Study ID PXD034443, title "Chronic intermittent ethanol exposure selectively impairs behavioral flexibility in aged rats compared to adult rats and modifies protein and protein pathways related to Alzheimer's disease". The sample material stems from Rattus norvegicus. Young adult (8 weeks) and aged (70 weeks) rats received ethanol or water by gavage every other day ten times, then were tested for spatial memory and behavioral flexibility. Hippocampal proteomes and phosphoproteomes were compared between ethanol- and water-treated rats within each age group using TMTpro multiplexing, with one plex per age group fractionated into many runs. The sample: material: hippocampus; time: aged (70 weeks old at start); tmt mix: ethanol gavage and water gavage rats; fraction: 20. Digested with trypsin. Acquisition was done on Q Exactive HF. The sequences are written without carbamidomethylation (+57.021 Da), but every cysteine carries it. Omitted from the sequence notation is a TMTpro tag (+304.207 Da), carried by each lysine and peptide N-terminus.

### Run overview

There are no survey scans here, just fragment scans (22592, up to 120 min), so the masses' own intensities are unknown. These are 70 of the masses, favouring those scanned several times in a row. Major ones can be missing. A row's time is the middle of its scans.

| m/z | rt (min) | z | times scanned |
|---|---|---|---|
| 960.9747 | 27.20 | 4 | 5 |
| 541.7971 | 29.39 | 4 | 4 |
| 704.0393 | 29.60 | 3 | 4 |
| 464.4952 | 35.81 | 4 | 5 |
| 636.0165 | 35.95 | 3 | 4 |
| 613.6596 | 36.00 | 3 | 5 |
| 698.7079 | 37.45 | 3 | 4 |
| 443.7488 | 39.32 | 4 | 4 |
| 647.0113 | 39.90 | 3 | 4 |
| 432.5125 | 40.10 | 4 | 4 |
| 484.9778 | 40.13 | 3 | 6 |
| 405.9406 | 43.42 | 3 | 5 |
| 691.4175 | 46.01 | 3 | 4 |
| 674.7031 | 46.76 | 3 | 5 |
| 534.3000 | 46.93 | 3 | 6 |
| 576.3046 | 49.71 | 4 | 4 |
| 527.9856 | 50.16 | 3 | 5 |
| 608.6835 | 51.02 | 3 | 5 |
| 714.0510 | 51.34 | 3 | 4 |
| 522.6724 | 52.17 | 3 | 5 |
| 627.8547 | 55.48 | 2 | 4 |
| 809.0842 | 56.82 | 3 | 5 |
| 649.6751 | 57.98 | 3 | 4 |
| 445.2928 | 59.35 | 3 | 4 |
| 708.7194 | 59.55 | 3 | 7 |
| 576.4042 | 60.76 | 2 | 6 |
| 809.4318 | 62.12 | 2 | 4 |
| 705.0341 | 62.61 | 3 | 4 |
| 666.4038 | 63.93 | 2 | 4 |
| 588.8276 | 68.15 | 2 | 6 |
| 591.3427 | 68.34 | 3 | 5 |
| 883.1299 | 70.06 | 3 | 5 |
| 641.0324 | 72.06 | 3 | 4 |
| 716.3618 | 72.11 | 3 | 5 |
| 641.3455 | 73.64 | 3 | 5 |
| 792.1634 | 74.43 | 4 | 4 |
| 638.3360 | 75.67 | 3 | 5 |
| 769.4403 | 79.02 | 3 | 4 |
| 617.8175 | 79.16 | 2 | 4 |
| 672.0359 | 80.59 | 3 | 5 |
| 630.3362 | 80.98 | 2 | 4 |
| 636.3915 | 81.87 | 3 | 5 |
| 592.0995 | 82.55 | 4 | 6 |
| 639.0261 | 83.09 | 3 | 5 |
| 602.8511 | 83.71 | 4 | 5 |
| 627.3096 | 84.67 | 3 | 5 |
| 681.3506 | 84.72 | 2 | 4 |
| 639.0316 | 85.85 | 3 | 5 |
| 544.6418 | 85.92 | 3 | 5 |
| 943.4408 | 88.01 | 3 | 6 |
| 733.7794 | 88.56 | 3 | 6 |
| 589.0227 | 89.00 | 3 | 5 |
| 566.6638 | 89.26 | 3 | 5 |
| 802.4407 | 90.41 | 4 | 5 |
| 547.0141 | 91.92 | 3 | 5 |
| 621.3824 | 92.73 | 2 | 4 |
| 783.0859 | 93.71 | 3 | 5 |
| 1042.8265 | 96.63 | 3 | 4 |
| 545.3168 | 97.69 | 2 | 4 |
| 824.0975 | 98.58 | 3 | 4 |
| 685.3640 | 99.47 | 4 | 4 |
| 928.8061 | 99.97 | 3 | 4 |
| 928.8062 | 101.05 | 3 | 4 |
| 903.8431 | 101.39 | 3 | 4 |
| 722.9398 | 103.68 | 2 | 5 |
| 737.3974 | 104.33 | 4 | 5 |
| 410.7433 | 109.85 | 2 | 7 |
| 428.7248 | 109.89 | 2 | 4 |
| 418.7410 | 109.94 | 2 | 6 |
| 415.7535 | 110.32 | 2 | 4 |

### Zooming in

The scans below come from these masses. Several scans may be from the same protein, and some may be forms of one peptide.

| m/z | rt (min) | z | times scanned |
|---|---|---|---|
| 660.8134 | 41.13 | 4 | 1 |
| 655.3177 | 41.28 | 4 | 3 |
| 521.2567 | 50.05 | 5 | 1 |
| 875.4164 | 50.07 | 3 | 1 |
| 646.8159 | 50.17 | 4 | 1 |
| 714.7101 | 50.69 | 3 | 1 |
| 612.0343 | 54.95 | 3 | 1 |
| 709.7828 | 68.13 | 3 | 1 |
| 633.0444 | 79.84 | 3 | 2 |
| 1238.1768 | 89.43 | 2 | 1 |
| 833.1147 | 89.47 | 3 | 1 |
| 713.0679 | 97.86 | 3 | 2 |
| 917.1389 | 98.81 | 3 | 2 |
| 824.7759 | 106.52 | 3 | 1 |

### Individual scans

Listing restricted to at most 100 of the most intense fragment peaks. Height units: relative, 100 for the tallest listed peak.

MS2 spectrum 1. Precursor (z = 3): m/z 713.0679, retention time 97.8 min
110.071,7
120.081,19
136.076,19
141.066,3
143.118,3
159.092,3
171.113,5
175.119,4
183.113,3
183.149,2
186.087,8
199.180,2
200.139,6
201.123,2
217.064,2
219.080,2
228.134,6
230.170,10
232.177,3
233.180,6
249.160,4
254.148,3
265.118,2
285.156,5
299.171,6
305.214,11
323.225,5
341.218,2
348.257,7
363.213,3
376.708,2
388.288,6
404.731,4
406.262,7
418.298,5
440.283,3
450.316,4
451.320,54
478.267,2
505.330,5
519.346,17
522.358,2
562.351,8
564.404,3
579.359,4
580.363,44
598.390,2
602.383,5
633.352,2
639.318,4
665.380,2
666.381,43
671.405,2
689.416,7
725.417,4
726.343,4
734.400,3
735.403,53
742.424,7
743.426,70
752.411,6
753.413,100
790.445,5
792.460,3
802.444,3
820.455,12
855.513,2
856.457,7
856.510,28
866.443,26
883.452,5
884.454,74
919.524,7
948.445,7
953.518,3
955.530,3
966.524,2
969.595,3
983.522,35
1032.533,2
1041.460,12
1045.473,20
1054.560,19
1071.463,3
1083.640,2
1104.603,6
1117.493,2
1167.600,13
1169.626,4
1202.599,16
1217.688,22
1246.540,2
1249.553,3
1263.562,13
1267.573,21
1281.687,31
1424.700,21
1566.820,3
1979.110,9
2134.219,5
ID: TLM[+15.9949]SMVANLLYEK
Reliability: 99%
Fragment ions: 136.076 is immonium Y, 143.118 is VA-28 internal, 171.113 is VA internal, 186.087 is AN internal, 200.139 is NL-28 internal, 219.080 is SM internal, 228.134 is NL internal, 285.156 is VAN internal, 299.171 is ANL internal, 305.214 is whole tag, 341.218 is NLL internal, 363.213 is y3-18(2+), 406.262 is b1, 451.320 is y1, 519.346 is b2, 562.351 is y2-18, 580.363 is y2, 602.383 is b3-64, 666.381 is b3, 689.416 is b4-64, 725.417 is y3-18, 735.403 is b4-18, 743.426 is y3, 753.413 is b4, 820.455 is b5-64, 856.457 is a5, 856.510 is y4, 866.443 is b5-18, 884.454 is b5, 919.524 is b6-64, 955.530 is a6, 969.595 is y5, 983.522 is b6, 1054.560 is b7, 1083.640 is y6, 1104.603 is b8-64, 1217.688 is b9-64, 1281.687 is b9

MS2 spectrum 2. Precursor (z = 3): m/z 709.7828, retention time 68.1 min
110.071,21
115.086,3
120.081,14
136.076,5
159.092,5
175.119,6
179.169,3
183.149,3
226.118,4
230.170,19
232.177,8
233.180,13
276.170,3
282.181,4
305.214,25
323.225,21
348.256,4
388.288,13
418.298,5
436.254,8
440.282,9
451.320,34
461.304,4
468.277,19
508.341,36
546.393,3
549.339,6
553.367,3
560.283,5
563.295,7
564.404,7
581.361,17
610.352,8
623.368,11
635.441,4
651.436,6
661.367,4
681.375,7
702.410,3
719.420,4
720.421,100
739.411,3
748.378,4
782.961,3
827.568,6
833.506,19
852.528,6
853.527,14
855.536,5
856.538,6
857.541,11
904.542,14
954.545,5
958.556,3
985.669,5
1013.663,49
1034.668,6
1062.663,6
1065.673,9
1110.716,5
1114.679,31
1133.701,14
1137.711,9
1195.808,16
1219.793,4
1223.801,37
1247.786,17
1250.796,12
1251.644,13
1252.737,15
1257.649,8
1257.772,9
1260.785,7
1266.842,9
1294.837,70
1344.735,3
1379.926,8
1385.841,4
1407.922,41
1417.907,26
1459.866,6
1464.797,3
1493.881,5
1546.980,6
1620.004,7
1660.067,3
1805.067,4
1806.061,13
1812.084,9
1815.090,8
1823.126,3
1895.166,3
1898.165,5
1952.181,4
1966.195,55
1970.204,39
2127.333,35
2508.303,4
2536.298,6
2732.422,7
ID: YIKPIALPDGK
Reliability: 99%
Fragment ions: 136.076 is immonium Y, 282.181 is PIA internal, 305.214 is whole tag, 440.282 is a1, 451.320 is y1, 468.277 is b1, 508.341 is y2, 546.393 is IK internal, 553.367 is a2, 581.361 is b2, 623.368 is y3, 702.410 is y4-18, 720.421 is y4, 833.506 is y5, 904.542 is y6, 985.669 is a3, 1013.663 is b3, 1110.716 is b4, 1114.679 is y8, 1195.808 is a5, 1223.801 is b5, 1266.842 is a6, 1294.837 is b6, 1379.926 is a7, 1407.922 is b7, 1546.980 is y9, 1620.004 is b9, 1660.067 is y10, 2127.333 is p

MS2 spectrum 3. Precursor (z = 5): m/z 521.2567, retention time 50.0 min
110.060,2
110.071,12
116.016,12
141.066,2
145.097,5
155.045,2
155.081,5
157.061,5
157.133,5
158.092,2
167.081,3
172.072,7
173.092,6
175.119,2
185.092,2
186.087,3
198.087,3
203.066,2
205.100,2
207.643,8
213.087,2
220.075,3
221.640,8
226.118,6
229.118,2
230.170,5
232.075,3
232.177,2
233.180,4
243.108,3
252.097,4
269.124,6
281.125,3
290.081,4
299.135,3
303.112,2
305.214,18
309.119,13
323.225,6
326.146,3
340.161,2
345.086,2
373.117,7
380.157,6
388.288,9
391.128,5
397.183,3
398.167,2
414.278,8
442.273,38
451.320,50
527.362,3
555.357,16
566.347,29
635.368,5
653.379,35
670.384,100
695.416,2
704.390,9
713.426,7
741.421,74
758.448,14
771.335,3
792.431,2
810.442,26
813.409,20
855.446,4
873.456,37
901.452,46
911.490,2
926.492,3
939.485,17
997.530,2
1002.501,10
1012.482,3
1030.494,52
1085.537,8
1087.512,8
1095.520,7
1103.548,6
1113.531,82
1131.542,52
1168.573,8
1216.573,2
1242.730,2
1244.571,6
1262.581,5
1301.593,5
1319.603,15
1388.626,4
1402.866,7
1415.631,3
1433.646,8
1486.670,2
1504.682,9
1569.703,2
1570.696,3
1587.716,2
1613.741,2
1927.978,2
ID: HLDACETMGNATAICSDK
Reliability: 99%
Fragment ions: 110.071 is immonium H, 145.097 is AT-28 internal, 155.081 is AT-18 internal, 158.092 is NA-28 internal, 172.072 is GN internal, 173.092 is AT internal, 186.087 is NA internal, 203.066 is SD internal, 221.640 is b1(2+), 229.118 is LD internal, 232.075 is AC internal, 243.108 is GNA internal, 290.081 is CE internal, 303.112 is MGN internal, 305.214 is whole tag, 373.117 is CET-18 internal, 391.128 is CET internal, 414.278 is a1, 442.273 is b1, 451.320 is y1, 527.362 is a2, 555.357 is b2, 566.347 is y2, 635.368 is y3-18, 653.379 is y3, 670.384 is b3, 713.426 is a4, 741.421 is b4, 813.409 is y4, 873.456 is a5, 901.452 is b5, 926.492 is y5, 997.530 is y6, 1002.501 is a6, 1012.482 is b6-18, 1030.494 is b6, 1103.548 is a7, 1113.531 is b7-18, 1131.542 is b7, 1244.571 is b8-18, 1262.581 is b8, 1301.593 is b9-18, 1319.603 is b9, 1415.631 is b10-18, 1433.646 is b10, 1486.670 is b11-18, 1504.682 is b11, 1587.716 is b12-18

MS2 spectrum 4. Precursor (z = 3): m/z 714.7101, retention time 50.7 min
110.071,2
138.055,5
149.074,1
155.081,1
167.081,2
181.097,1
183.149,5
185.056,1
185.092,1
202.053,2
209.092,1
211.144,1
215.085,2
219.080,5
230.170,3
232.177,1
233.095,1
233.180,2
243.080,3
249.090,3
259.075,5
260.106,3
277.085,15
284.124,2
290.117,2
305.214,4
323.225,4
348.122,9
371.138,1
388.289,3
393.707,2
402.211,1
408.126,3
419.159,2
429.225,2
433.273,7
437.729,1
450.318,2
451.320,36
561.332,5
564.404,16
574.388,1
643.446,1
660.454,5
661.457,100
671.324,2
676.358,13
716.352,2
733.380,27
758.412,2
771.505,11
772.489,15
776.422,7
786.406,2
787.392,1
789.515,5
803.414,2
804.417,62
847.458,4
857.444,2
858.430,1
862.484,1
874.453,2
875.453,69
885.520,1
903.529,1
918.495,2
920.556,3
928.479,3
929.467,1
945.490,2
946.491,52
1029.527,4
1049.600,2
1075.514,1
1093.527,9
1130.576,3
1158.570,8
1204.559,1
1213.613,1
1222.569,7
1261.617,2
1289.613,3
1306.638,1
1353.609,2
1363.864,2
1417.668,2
ID: QQDGAAAM[+15.9949]EMQPLK
Reliability: 99%
Fragment ions: 183.149 is PL-28 internal, 211.144 is PL internal, 219.080 is AM[+15.9949] internal, 249.090 is M[+15.9949]E-28 internal, 259.075 is M[+15.9949]E-18 internal, 260.106 is MQ internal, 277.085 is M[+15.9949]E internal, 290.117 is AAM[+15.9949] internal, 305.214 is whole tag, 348.122 is AM[+15.9949]E internal, 408.126 is M[+15.9949]EM internal, 419.159 is AAM[+15.9949]E internal, 433.273 is b1, 451.320 is y1, 561.332 is b2, 564.404 is y2, 643.446 is y3-18, 661.457 is y3, 676.358 is b3, 716.352 is b4-17, 733.380 is b4, 771.505 is y4-18, 772.489 is y4-17, 776.422 is a5, 786.406 is b5-18, 787.392 is b5-17, 789.515 is y4, 804.417 is b5, 847.458 is a6, 857.444 is b6-18, 858.430 is b6-17, 875.453 is b6, 903.529 is y5-17, 918.495 is a7, 920.556 is y5, 928.479 is b7-18, 929.467 is b7-17, 946.491 is b7, 1029.527 is b8-64, 1049.600 is y6, 1075.514 is b8-18, 1093.527 is b8, 1158.570 is b9-64, 1204.559 is b9-18, 1222.569 is b9, 1289.613 is b10-64, 1353.609 is b10, 1417.668 is b11-64

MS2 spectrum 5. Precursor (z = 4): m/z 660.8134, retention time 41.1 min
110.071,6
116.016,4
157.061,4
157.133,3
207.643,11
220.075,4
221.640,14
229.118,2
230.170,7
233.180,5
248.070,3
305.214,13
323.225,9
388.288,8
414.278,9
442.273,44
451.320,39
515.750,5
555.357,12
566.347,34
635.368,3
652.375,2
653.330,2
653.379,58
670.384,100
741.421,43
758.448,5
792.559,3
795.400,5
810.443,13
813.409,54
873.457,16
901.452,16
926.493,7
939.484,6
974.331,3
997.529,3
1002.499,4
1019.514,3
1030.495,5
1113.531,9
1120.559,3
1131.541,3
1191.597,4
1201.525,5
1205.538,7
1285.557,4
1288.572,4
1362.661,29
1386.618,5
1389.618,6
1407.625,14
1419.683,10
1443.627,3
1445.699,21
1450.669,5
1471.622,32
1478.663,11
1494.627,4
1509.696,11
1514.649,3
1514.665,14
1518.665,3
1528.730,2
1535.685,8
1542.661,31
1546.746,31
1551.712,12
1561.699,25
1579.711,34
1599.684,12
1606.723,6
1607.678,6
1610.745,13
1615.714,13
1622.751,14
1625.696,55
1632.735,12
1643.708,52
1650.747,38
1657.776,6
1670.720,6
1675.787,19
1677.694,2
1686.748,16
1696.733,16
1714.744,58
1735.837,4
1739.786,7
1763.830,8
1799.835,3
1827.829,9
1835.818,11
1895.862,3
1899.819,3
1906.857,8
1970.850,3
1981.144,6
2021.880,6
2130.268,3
ID: no reliable match

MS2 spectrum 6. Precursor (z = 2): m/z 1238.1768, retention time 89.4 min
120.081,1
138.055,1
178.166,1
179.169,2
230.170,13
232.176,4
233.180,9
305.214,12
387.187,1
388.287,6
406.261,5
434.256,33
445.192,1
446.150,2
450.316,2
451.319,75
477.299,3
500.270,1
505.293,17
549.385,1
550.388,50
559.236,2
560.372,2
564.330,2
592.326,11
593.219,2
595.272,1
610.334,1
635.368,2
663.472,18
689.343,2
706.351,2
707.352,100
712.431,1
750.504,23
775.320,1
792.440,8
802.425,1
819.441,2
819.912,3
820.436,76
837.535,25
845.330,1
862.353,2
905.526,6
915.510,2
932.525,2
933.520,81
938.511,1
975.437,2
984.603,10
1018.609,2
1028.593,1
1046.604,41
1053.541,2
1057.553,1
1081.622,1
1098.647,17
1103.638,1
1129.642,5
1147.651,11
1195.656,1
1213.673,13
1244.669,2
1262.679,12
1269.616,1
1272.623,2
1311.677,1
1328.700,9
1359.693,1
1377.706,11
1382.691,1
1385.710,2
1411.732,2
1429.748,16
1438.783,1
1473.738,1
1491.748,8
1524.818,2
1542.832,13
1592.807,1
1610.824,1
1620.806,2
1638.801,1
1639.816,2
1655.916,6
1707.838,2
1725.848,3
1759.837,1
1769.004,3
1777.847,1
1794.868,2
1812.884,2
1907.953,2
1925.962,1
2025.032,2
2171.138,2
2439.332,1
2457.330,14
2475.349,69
ID: EASDIILTDDNFSSIVK
Reliability: 99%
Fragment ions: 120.081 is immonium F, 305.214 is whole tag, 387.187 is ASDI internal, 406.261 is a1, 434.256 is b1, 445.192 is LTDD internal, 446.150 is TDDN internal, 451.319 is y1, 477.299 is a2, 505.293 is b2, 550.388 is y2, 564.330 is a3, 592.326 is b3, 663.472 is y3, 689.343 is b4-18, 707.352 is b4, 750.504 is y4, 792.440 is a5, 802.425 is b5-18, 820.436 is b5, 837.535 is y5, 905.526 is a6, 915.510 is b6-18, 933.520 is b6, 984.603 is y6, 1018.609 is a7, 1028.593 is b7-18, 1046.604 is b7, 1081.622 is y7-17, 1098.647 is y7, 1129.642 is b8-18, 1147.651 is b8, 1195.656 is y8-18, 1213.673 is y8, 1244.669 is b9-18, 1262.679 is b9, 1311.677 is y9-17, 1328.700 is y9, 1359.693 is b10-18, 1377.706 is b10, 1411.732 is y10-18, 1429.748 is y10, 1473.738 is b11-18, 1491.748 is b11, 1524.818 is y11-18, 1542.832 is y11, 1620.806 is b12-18, 1655.916 is y12, 1707.838 is b13-18, 1725.848 is b13, 1769.004 is y13, 1794.868 is b14-18, 1812.884 is b14, 1907.953 is b15-18, 1925.962 is b15, 2025.032 is b16, 2475.349 is p

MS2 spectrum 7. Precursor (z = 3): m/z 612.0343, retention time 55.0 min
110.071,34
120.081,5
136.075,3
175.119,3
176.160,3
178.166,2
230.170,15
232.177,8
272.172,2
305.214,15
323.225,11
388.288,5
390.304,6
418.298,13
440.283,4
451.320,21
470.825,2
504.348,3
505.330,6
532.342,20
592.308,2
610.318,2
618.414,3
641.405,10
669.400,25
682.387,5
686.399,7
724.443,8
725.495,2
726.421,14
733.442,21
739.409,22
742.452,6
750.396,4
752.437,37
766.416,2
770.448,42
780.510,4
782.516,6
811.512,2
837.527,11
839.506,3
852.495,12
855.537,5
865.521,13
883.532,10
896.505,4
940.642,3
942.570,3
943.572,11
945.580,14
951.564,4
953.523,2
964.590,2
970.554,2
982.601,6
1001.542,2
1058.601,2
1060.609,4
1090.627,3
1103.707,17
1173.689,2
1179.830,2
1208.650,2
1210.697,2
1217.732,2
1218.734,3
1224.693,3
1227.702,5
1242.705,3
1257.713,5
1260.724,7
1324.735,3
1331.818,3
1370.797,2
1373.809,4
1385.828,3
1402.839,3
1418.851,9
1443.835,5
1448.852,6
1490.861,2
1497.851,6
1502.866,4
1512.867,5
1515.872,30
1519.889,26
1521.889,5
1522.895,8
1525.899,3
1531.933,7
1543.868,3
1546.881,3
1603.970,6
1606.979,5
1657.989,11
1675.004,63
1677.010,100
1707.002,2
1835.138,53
ID: NLHTIVLGACK
Reliability: 90%
Competing matches: LNHTIVLGACK, 5%
Fragment ions for the leading candidate: 110.071 is immonium H, 305.214 is whole tag, 451.320 is y1, 504.348 is a2, 532.342 is b2, 641.405 is a3, 669.400 is b3, 682.387 is y3, 739.409 is y4, 742.452 is a4, 752.437 is b4-18, 770.448 is b4, 852.495 is y5, 855.537 is a5, 865.521 is b5-18, 883.532 is b5, 951.564 is y6, 964.590 is b6-18, 982.601 is b6

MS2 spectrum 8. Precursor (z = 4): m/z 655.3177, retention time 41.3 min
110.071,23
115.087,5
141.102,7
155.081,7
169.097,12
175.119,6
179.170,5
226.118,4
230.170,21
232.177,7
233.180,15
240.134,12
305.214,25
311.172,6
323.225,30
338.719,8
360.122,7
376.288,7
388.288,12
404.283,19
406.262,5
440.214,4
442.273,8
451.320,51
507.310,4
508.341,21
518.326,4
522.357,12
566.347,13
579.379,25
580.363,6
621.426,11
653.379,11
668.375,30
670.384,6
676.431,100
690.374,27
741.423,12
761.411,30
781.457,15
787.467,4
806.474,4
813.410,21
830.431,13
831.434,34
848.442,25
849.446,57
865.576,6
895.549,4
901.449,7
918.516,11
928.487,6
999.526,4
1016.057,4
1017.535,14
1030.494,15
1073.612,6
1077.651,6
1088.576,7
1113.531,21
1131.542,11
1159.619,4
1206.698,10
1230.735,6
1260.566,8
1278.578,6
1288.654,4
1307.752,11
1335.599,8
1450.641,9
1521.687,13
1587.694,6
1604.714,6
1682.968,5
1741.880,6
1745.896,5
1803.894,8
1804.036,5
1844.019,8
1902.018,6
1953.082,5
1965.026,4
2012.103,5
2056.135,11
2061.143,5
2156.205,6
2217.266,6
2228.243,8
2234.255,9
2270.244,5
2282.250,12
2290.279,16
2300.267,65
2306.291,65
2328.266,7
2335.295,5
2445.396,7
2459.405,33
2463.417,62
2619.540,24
Against scan 3, the neutral mass is about 15.99 Da heavier. Shared peaks include that scan's b4, b5, b6, b7, y1, y2, y3 and y4. Moved by the same mass: that scan's b8 to 1278.578, b9 to 1335.599.
ID: HLDACETM[+15.9949]GNATAICSDK
Reliability: 99%
Fragment ions: 110.071 is immonium H, 305.214 is whole tag, 442.273 is b1, 451.320 is y1, 566.347 is y2, 653.379 is y3, 670.384 is b3, 741.423 is b4, 813.410 is y4, 901.449 is b5, 1030.494 is b6, 1113.531 is b7-18, 1131.542 is b7, 1260.566 is b8-18, 1278.578 is b8, 1335.599 is b9, 1604.714 is b12-17
Probable co-eluting peptide: VNGDASPAAAEPGAK/3 at m/z 655.03, with 518.326 is b2, 522.357 is y2, 579.379 is y3, 676.431 is y4, 690.374 is b4, 761.411 is b5, 848.442 is b6

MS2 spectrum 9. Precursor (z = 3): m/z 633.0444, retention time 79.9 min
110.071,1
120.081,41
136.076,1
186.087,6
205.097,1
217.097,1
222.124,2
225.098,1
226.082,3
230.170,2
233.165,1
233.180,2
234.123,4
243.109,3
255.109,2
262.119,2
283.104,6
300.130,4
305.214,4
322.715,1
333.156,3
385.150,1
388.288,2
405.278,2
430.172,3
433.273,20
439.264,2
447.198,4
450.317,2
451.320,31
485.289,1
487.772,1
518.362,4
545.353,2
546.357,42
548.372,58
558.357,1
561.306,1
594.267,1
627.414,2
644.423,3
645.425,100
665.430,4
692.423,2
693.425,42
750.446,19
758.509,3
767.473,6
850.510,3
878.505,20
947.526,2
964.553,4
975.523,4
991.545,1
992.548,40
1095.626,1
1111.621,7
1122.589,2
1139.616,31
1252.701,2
ID: QIFGQNFIPPK
Reliability: 99%
Fragment ions: 120.081 is immonium F, 186.087 is GQ internal, 205.097 is FG internal, 234.123 is NF-28 internal, 243.109 is QN internal, 262.119 is NF internal, 300.130 is GQN internal, 305.214 is whole tag, 333.156 is FGQ internal, 405.278 is a1, 433.273 is b1, 447.198 is FGQN internal, 451.320 is y1, 518.362 is a2, 546.357 is b2, 548.372 is y2, 627.414 is y3-18, 645.425 is y3, 665.430 is a3, 693.425 is b3, 750.446 is b4, 758.509 is y4, 850.510 is a5, 878.505 is b5, 964.553 is a6, 975.523 is b6-17, 992.548 is b6, 1111.621 is a7, 1122.589 is b7-17, 1139.616 is b7, 1252.701 is b8

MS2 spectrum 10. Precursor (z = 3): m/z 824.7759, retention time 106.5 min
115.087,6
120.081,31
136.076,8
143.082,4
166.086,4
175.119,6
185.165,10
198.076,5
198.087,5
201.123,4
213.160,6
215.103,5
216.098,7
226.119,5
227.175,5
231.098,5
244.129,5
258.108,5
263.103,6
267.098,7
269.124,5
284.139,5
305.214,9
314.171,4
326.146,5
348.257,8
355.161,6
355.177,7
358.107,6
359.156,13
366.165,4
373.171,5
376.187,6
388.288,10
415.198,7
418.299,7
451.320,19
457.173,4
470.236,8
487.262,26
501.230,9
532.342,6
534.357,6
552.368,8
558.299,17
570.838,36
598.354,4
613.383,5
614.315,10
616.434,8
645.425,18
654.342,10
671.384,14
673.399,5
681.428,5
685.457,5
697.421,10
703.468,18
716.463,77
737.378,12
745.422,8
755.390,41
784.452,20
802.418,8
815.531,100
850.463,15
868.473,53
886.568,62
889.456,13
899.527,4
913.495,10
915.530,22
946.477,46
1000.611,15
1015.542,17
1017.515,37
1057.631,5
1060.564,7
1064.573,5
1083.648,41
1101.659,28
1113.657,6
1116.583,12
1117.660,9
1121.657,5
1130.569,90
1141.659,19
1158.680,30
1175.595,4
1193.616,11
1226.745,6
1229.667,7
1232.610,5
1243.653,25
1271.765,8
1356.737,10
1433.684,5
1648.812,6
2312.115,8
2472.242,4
ID: YADTLFDILVAGSMLAPGGTR
Reliability: 99%
Fragment ions: 120.081 is immonium F, 136.076 is immonium Y, 175.119 is y1, 198.087 is AGS-18 internal, 216.098 is AGS internal, 226.119 is APG internal, 305.214 is whole tag, 376.187 is LFD internal, 470.236 is y5-17, 487.262 is y5, 558.299 is y6, 654.342 is b3, 671.384 is y7, 737.378 is b4-18, 755.390 is b4, 802.418 is y8, 850.463 is b5-18, 868.473 is b5, 889.456 is y9, 946.477 is y10, 1015.542 is b6, 1017.515 is y11, 1116.583 is y12, 1130.569 is b7, 1229.667 is y13, 1243.653 is b8, 1356.737 is b9

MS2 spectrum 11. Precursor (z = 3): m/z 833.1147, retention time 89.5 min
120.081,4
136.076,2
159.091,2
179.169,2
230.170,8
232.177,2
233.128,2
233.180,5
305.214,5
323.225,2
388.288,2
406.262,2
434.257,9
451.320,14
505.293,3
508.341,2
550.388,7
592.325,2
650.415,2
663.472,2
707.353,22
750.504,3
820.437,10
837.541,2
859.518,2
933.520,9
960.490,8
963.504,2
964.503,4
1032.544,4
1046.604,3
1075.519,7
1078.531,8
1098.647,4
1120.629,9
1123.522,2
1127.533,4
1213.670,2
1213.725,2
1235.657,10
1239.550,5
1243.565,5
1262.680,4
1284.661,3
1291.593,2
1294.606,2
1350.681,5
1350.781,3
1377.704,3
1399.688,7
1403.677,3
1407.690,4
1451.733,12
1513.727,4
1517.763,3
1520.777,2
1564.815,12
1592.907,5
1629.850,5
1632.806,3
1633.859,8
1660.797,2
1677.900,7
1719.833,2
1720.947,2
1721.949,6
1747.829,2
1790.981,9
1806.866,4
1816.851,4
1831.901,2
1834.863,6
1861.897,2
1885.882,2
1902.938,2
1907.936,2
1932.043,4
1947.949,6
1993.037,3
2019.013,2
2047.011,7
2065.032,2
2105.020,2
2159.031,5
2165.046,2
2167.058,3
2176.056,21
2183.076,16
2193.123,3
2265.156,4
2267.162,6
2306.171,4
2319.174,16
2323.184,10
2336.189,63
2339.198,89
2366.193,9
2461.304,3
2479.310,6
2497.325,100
Compared with scan 6, the neutral mass is about 21.98 Da heavier. The peaks in common include that scan's b7, b9, y1, y2, y3, y4, y5 and y7. Shifted by that mass: scan 6's b10 to 1399.688, b11 to 1513.727, b13 to 1747.829, b14 to 1834.863, b15 to 1947.949.
ID: EASDIILTDDNFSSIVK and a sodium ion in place of a proton (+21.982 Da), position not fixed by the fragments
Reliability: 90%
Fragment ions: 120.081 is immonium F, 305.214 is whole tag, 406.262 is a1, 434.257 is b1, 451.320 is y1, 505.293 is b2, 550.388 is y2, 592.325 is b3, 663.472 is y3, 707.353 is b4, 750.504 is y4, 820.437 is b5, 837.541 is y5, 933.520 is b6, 1032.544 is y16(2+), 1046.604 is b7, 1098.647 is y7, 1235.657 is y8, 1262.680 is b9, 1350.681 is y9, 1399.688 is b10, 1451.733 is y10, 1513.727 is b11, 1564.815 is y11, 1632.806 is a12, 1660.797 is b12, 1677.900 is y12, 1719.833 is a13, 1747.829 is b13, 1790.981 is y13, 1806.866 is a14, 1816.851 is b14-18, 1834.863 is b14, 1947.949 is b15, 1993.037 is y15, 2019.013 is a16, 2047.011 is b16, 2497.325 is p

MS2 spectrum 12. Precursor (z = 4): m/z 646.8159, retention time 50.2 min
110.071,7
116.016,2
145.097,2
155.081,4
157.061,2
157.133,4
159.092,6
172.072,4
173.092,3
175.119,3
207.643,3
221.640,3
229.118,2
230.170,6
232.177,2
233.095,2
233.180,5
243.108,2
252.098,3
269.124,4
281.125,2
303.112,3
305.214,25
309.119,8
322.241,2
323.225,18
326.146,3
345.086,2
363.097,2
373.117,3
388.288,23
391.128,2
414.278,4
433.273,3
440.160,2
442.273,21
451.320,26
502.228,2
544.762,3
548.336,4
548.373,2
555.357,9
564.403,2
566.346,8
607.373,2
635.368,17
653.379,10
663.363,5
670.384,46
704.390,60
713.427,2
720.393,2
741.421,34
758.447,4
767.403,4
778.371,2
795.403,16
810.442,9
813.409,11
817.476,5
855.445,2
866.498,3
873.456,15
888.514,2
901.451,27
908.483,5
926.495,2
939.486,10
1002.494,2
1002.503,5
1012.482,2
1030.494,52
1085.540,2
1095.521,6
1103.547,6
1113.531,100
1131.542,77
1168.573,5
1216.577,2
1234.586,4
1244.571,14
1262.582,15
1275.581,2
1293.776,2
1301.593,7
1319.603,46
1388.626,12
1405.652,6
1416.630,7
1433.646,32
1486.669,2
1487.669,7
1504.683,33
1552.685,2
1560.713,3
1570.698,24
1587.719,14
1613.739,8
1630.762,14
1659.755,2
ID: not identified

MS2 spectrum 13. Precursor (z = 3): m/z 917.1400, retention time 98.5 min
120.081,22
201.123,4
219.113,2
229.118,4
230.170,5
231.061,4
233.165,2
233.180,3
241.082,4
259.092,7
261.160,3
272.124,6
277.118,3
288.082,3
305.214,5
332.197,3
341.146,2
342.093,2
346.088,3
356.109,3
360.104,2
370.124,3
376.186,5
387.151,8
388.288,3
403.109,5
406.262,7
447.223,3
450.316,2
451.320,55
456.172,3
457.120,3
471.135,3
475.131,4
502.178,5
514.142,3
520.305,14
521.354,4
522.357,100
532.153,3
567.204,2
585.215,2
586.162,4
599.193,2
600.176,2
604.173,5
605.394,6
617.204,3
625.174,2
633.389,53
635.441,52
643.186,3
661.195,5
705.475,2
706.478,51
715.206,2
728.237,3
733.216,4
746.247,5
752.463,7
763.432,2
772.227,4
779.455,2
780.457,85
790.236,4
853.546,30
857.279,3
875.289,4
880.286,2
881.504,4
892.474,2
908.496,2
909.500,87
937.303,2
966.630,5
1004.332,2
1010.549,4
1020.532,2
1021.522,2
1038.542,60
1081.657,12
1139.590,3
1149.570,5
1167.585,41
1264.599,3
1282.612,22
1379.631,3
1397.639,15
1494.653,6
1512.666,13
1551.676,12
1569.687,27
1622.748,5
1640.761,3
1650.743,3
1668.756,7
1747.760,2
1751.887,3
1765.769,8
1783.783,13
ID: TNLFEEEDDDGVDLFAIAK
Reliability: 99%
Fragment ions: 120.081 is immonium F, 201.123 is DL-28 internal, 219.113 is FA internal, 229.118 is DL internal, 231.061 is DD internal, 233.165 is LF-28 internal, 241.082 is EE-18 internal, 259.092 is EE internal, 261.160 is LF internal, 272.124 is DGV internal, 277.118 is FE internal, 288.082 is DDG internal, 305.214 is whole tag, 332.197 is LFA internal, 342.093 is EDD-18 internal, 346.088 is DDD internal, 360.104 is EDD internal, 376.186 is DLF internal, 387.151 is DDGV internal, 403.109 is DDDG internal, 406.262 is b1, 447.223 is DLFA internal, 451.320 is y1, 475.131 is EDDD internal, 520.305 is b2, 522.357 is y2, 605.394 is a3, 633.389 is b3, 635.441 is y3, 706.478 is y4, 752.463 is a4, 763.432 is b4-17, 780.457 is b4, 853.546 is y5, 881.504 is a5, 892.474 is b5-17, 909.500 is b5, 966.630 is y6, 1010.549 is a6, 1020.532 is b6-18, 1021.522 is b6-17, 1038.542 is b6, 1081.657 is y7, 1139.590 is a7, 1149.570 is b7-18, 1167.585 is b7, 1264.599 is b8-18, 1282.612 is b8, 1379.631 is b9-18, 1397.639 is b9, 1494.653 is b10-18, 1512.666 is b10, 1551.676 is b11-18, 1569.687 is b11, 1640.761 is a12, 1650.743 is b12-18, 1668.756 is b12, 1765.769 is b13-18, 1783.783 is b13

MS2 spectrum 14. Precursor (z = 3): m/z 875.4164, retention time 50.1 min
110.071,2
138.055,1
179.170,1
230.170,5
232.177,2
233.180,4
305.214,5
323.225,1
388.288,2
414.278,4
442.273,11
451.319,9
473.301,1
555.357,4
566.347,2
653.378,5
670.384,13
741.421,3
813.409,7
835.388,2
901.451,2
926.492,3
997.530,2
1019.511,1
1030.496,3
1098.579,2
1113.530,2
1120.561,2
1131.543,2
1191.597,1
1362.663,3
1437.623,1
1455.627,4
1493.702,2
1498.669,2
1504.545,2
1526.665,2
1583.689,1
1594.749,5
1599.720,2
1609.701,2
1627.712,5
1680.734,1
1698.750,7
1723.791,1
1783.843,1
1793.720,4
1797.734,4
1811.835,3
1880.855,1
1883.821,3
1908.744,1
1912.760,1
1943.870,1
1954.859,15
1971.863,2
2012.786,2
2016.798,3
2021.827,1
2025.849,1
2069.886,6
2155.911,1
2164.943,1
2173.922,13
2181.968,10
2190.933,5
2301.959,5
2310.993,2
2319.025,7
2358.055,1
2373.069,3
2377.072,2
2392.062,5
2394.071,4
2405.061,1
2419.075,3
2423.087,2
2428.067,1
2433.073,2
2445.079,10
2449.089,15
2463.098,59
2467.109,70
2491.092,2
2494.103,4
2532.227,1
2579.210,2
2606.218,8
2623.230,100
ID: not identified

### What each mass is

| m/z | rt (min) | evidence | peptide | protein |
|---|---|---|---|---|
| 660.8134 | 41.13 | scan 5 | unlabelled | - |
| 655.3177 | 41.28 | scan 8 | HLDACETM[+15.9949]GNATAICSDK | Atp2b2 (or a close relative) |
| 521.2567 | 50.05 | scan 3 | HLDACETMGNATAICSDK | Atp2b2 (or a close relative) |
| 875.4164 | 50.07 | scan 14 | unlabelled | - |
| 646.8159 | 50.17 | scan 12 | unlabelled | - |
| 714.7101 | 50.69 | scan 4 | QQDGAAAM[+15.9949]EMQPLK | Atp2b2 |
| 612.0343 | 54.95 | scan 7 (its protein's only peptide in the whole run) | NLHTIVLGACK | Fbxo38 (rests on one peptide) |
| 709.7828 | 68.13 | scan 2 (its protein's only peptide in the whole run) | YIKPIALPDGK | Dzank1 (rests on one peptide) |
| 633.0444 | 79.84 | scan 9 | QIFGQNFIPPK | Atp2b2 |
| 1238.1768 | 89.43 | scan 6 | EASDIILTDDNFSSIVK | Atp2b2 |
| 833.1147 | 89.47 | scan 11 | EASDIILTDDNFSSIVK with a sodium ion in place of a proton (+21.982 Da) (unlocalised) | Atp2b2 |
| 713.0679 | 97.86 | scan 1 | TLM[+15.9949]SMVANLLYEK | Psmb3 |
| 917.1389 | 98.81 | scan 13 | TNLFEEEDDDGVDLFAIAK | Washc2 |
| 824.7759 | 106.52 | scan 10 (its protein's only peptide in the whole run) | YADTLFDILVAGSMLAPGGTR | Bzw2 (rests on one peptide) |

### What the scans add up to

- Scans 3, 4, 6, 8, 9 and 11: 4 peptides of Plasma membrane calcium-transporting ATPase 2 (Atp2b2, P11506). These scans cover residues 80-90, 350-363, 483-500 and 847-863 of its 1243 residues. 1 of the peptides could also come from a close relative.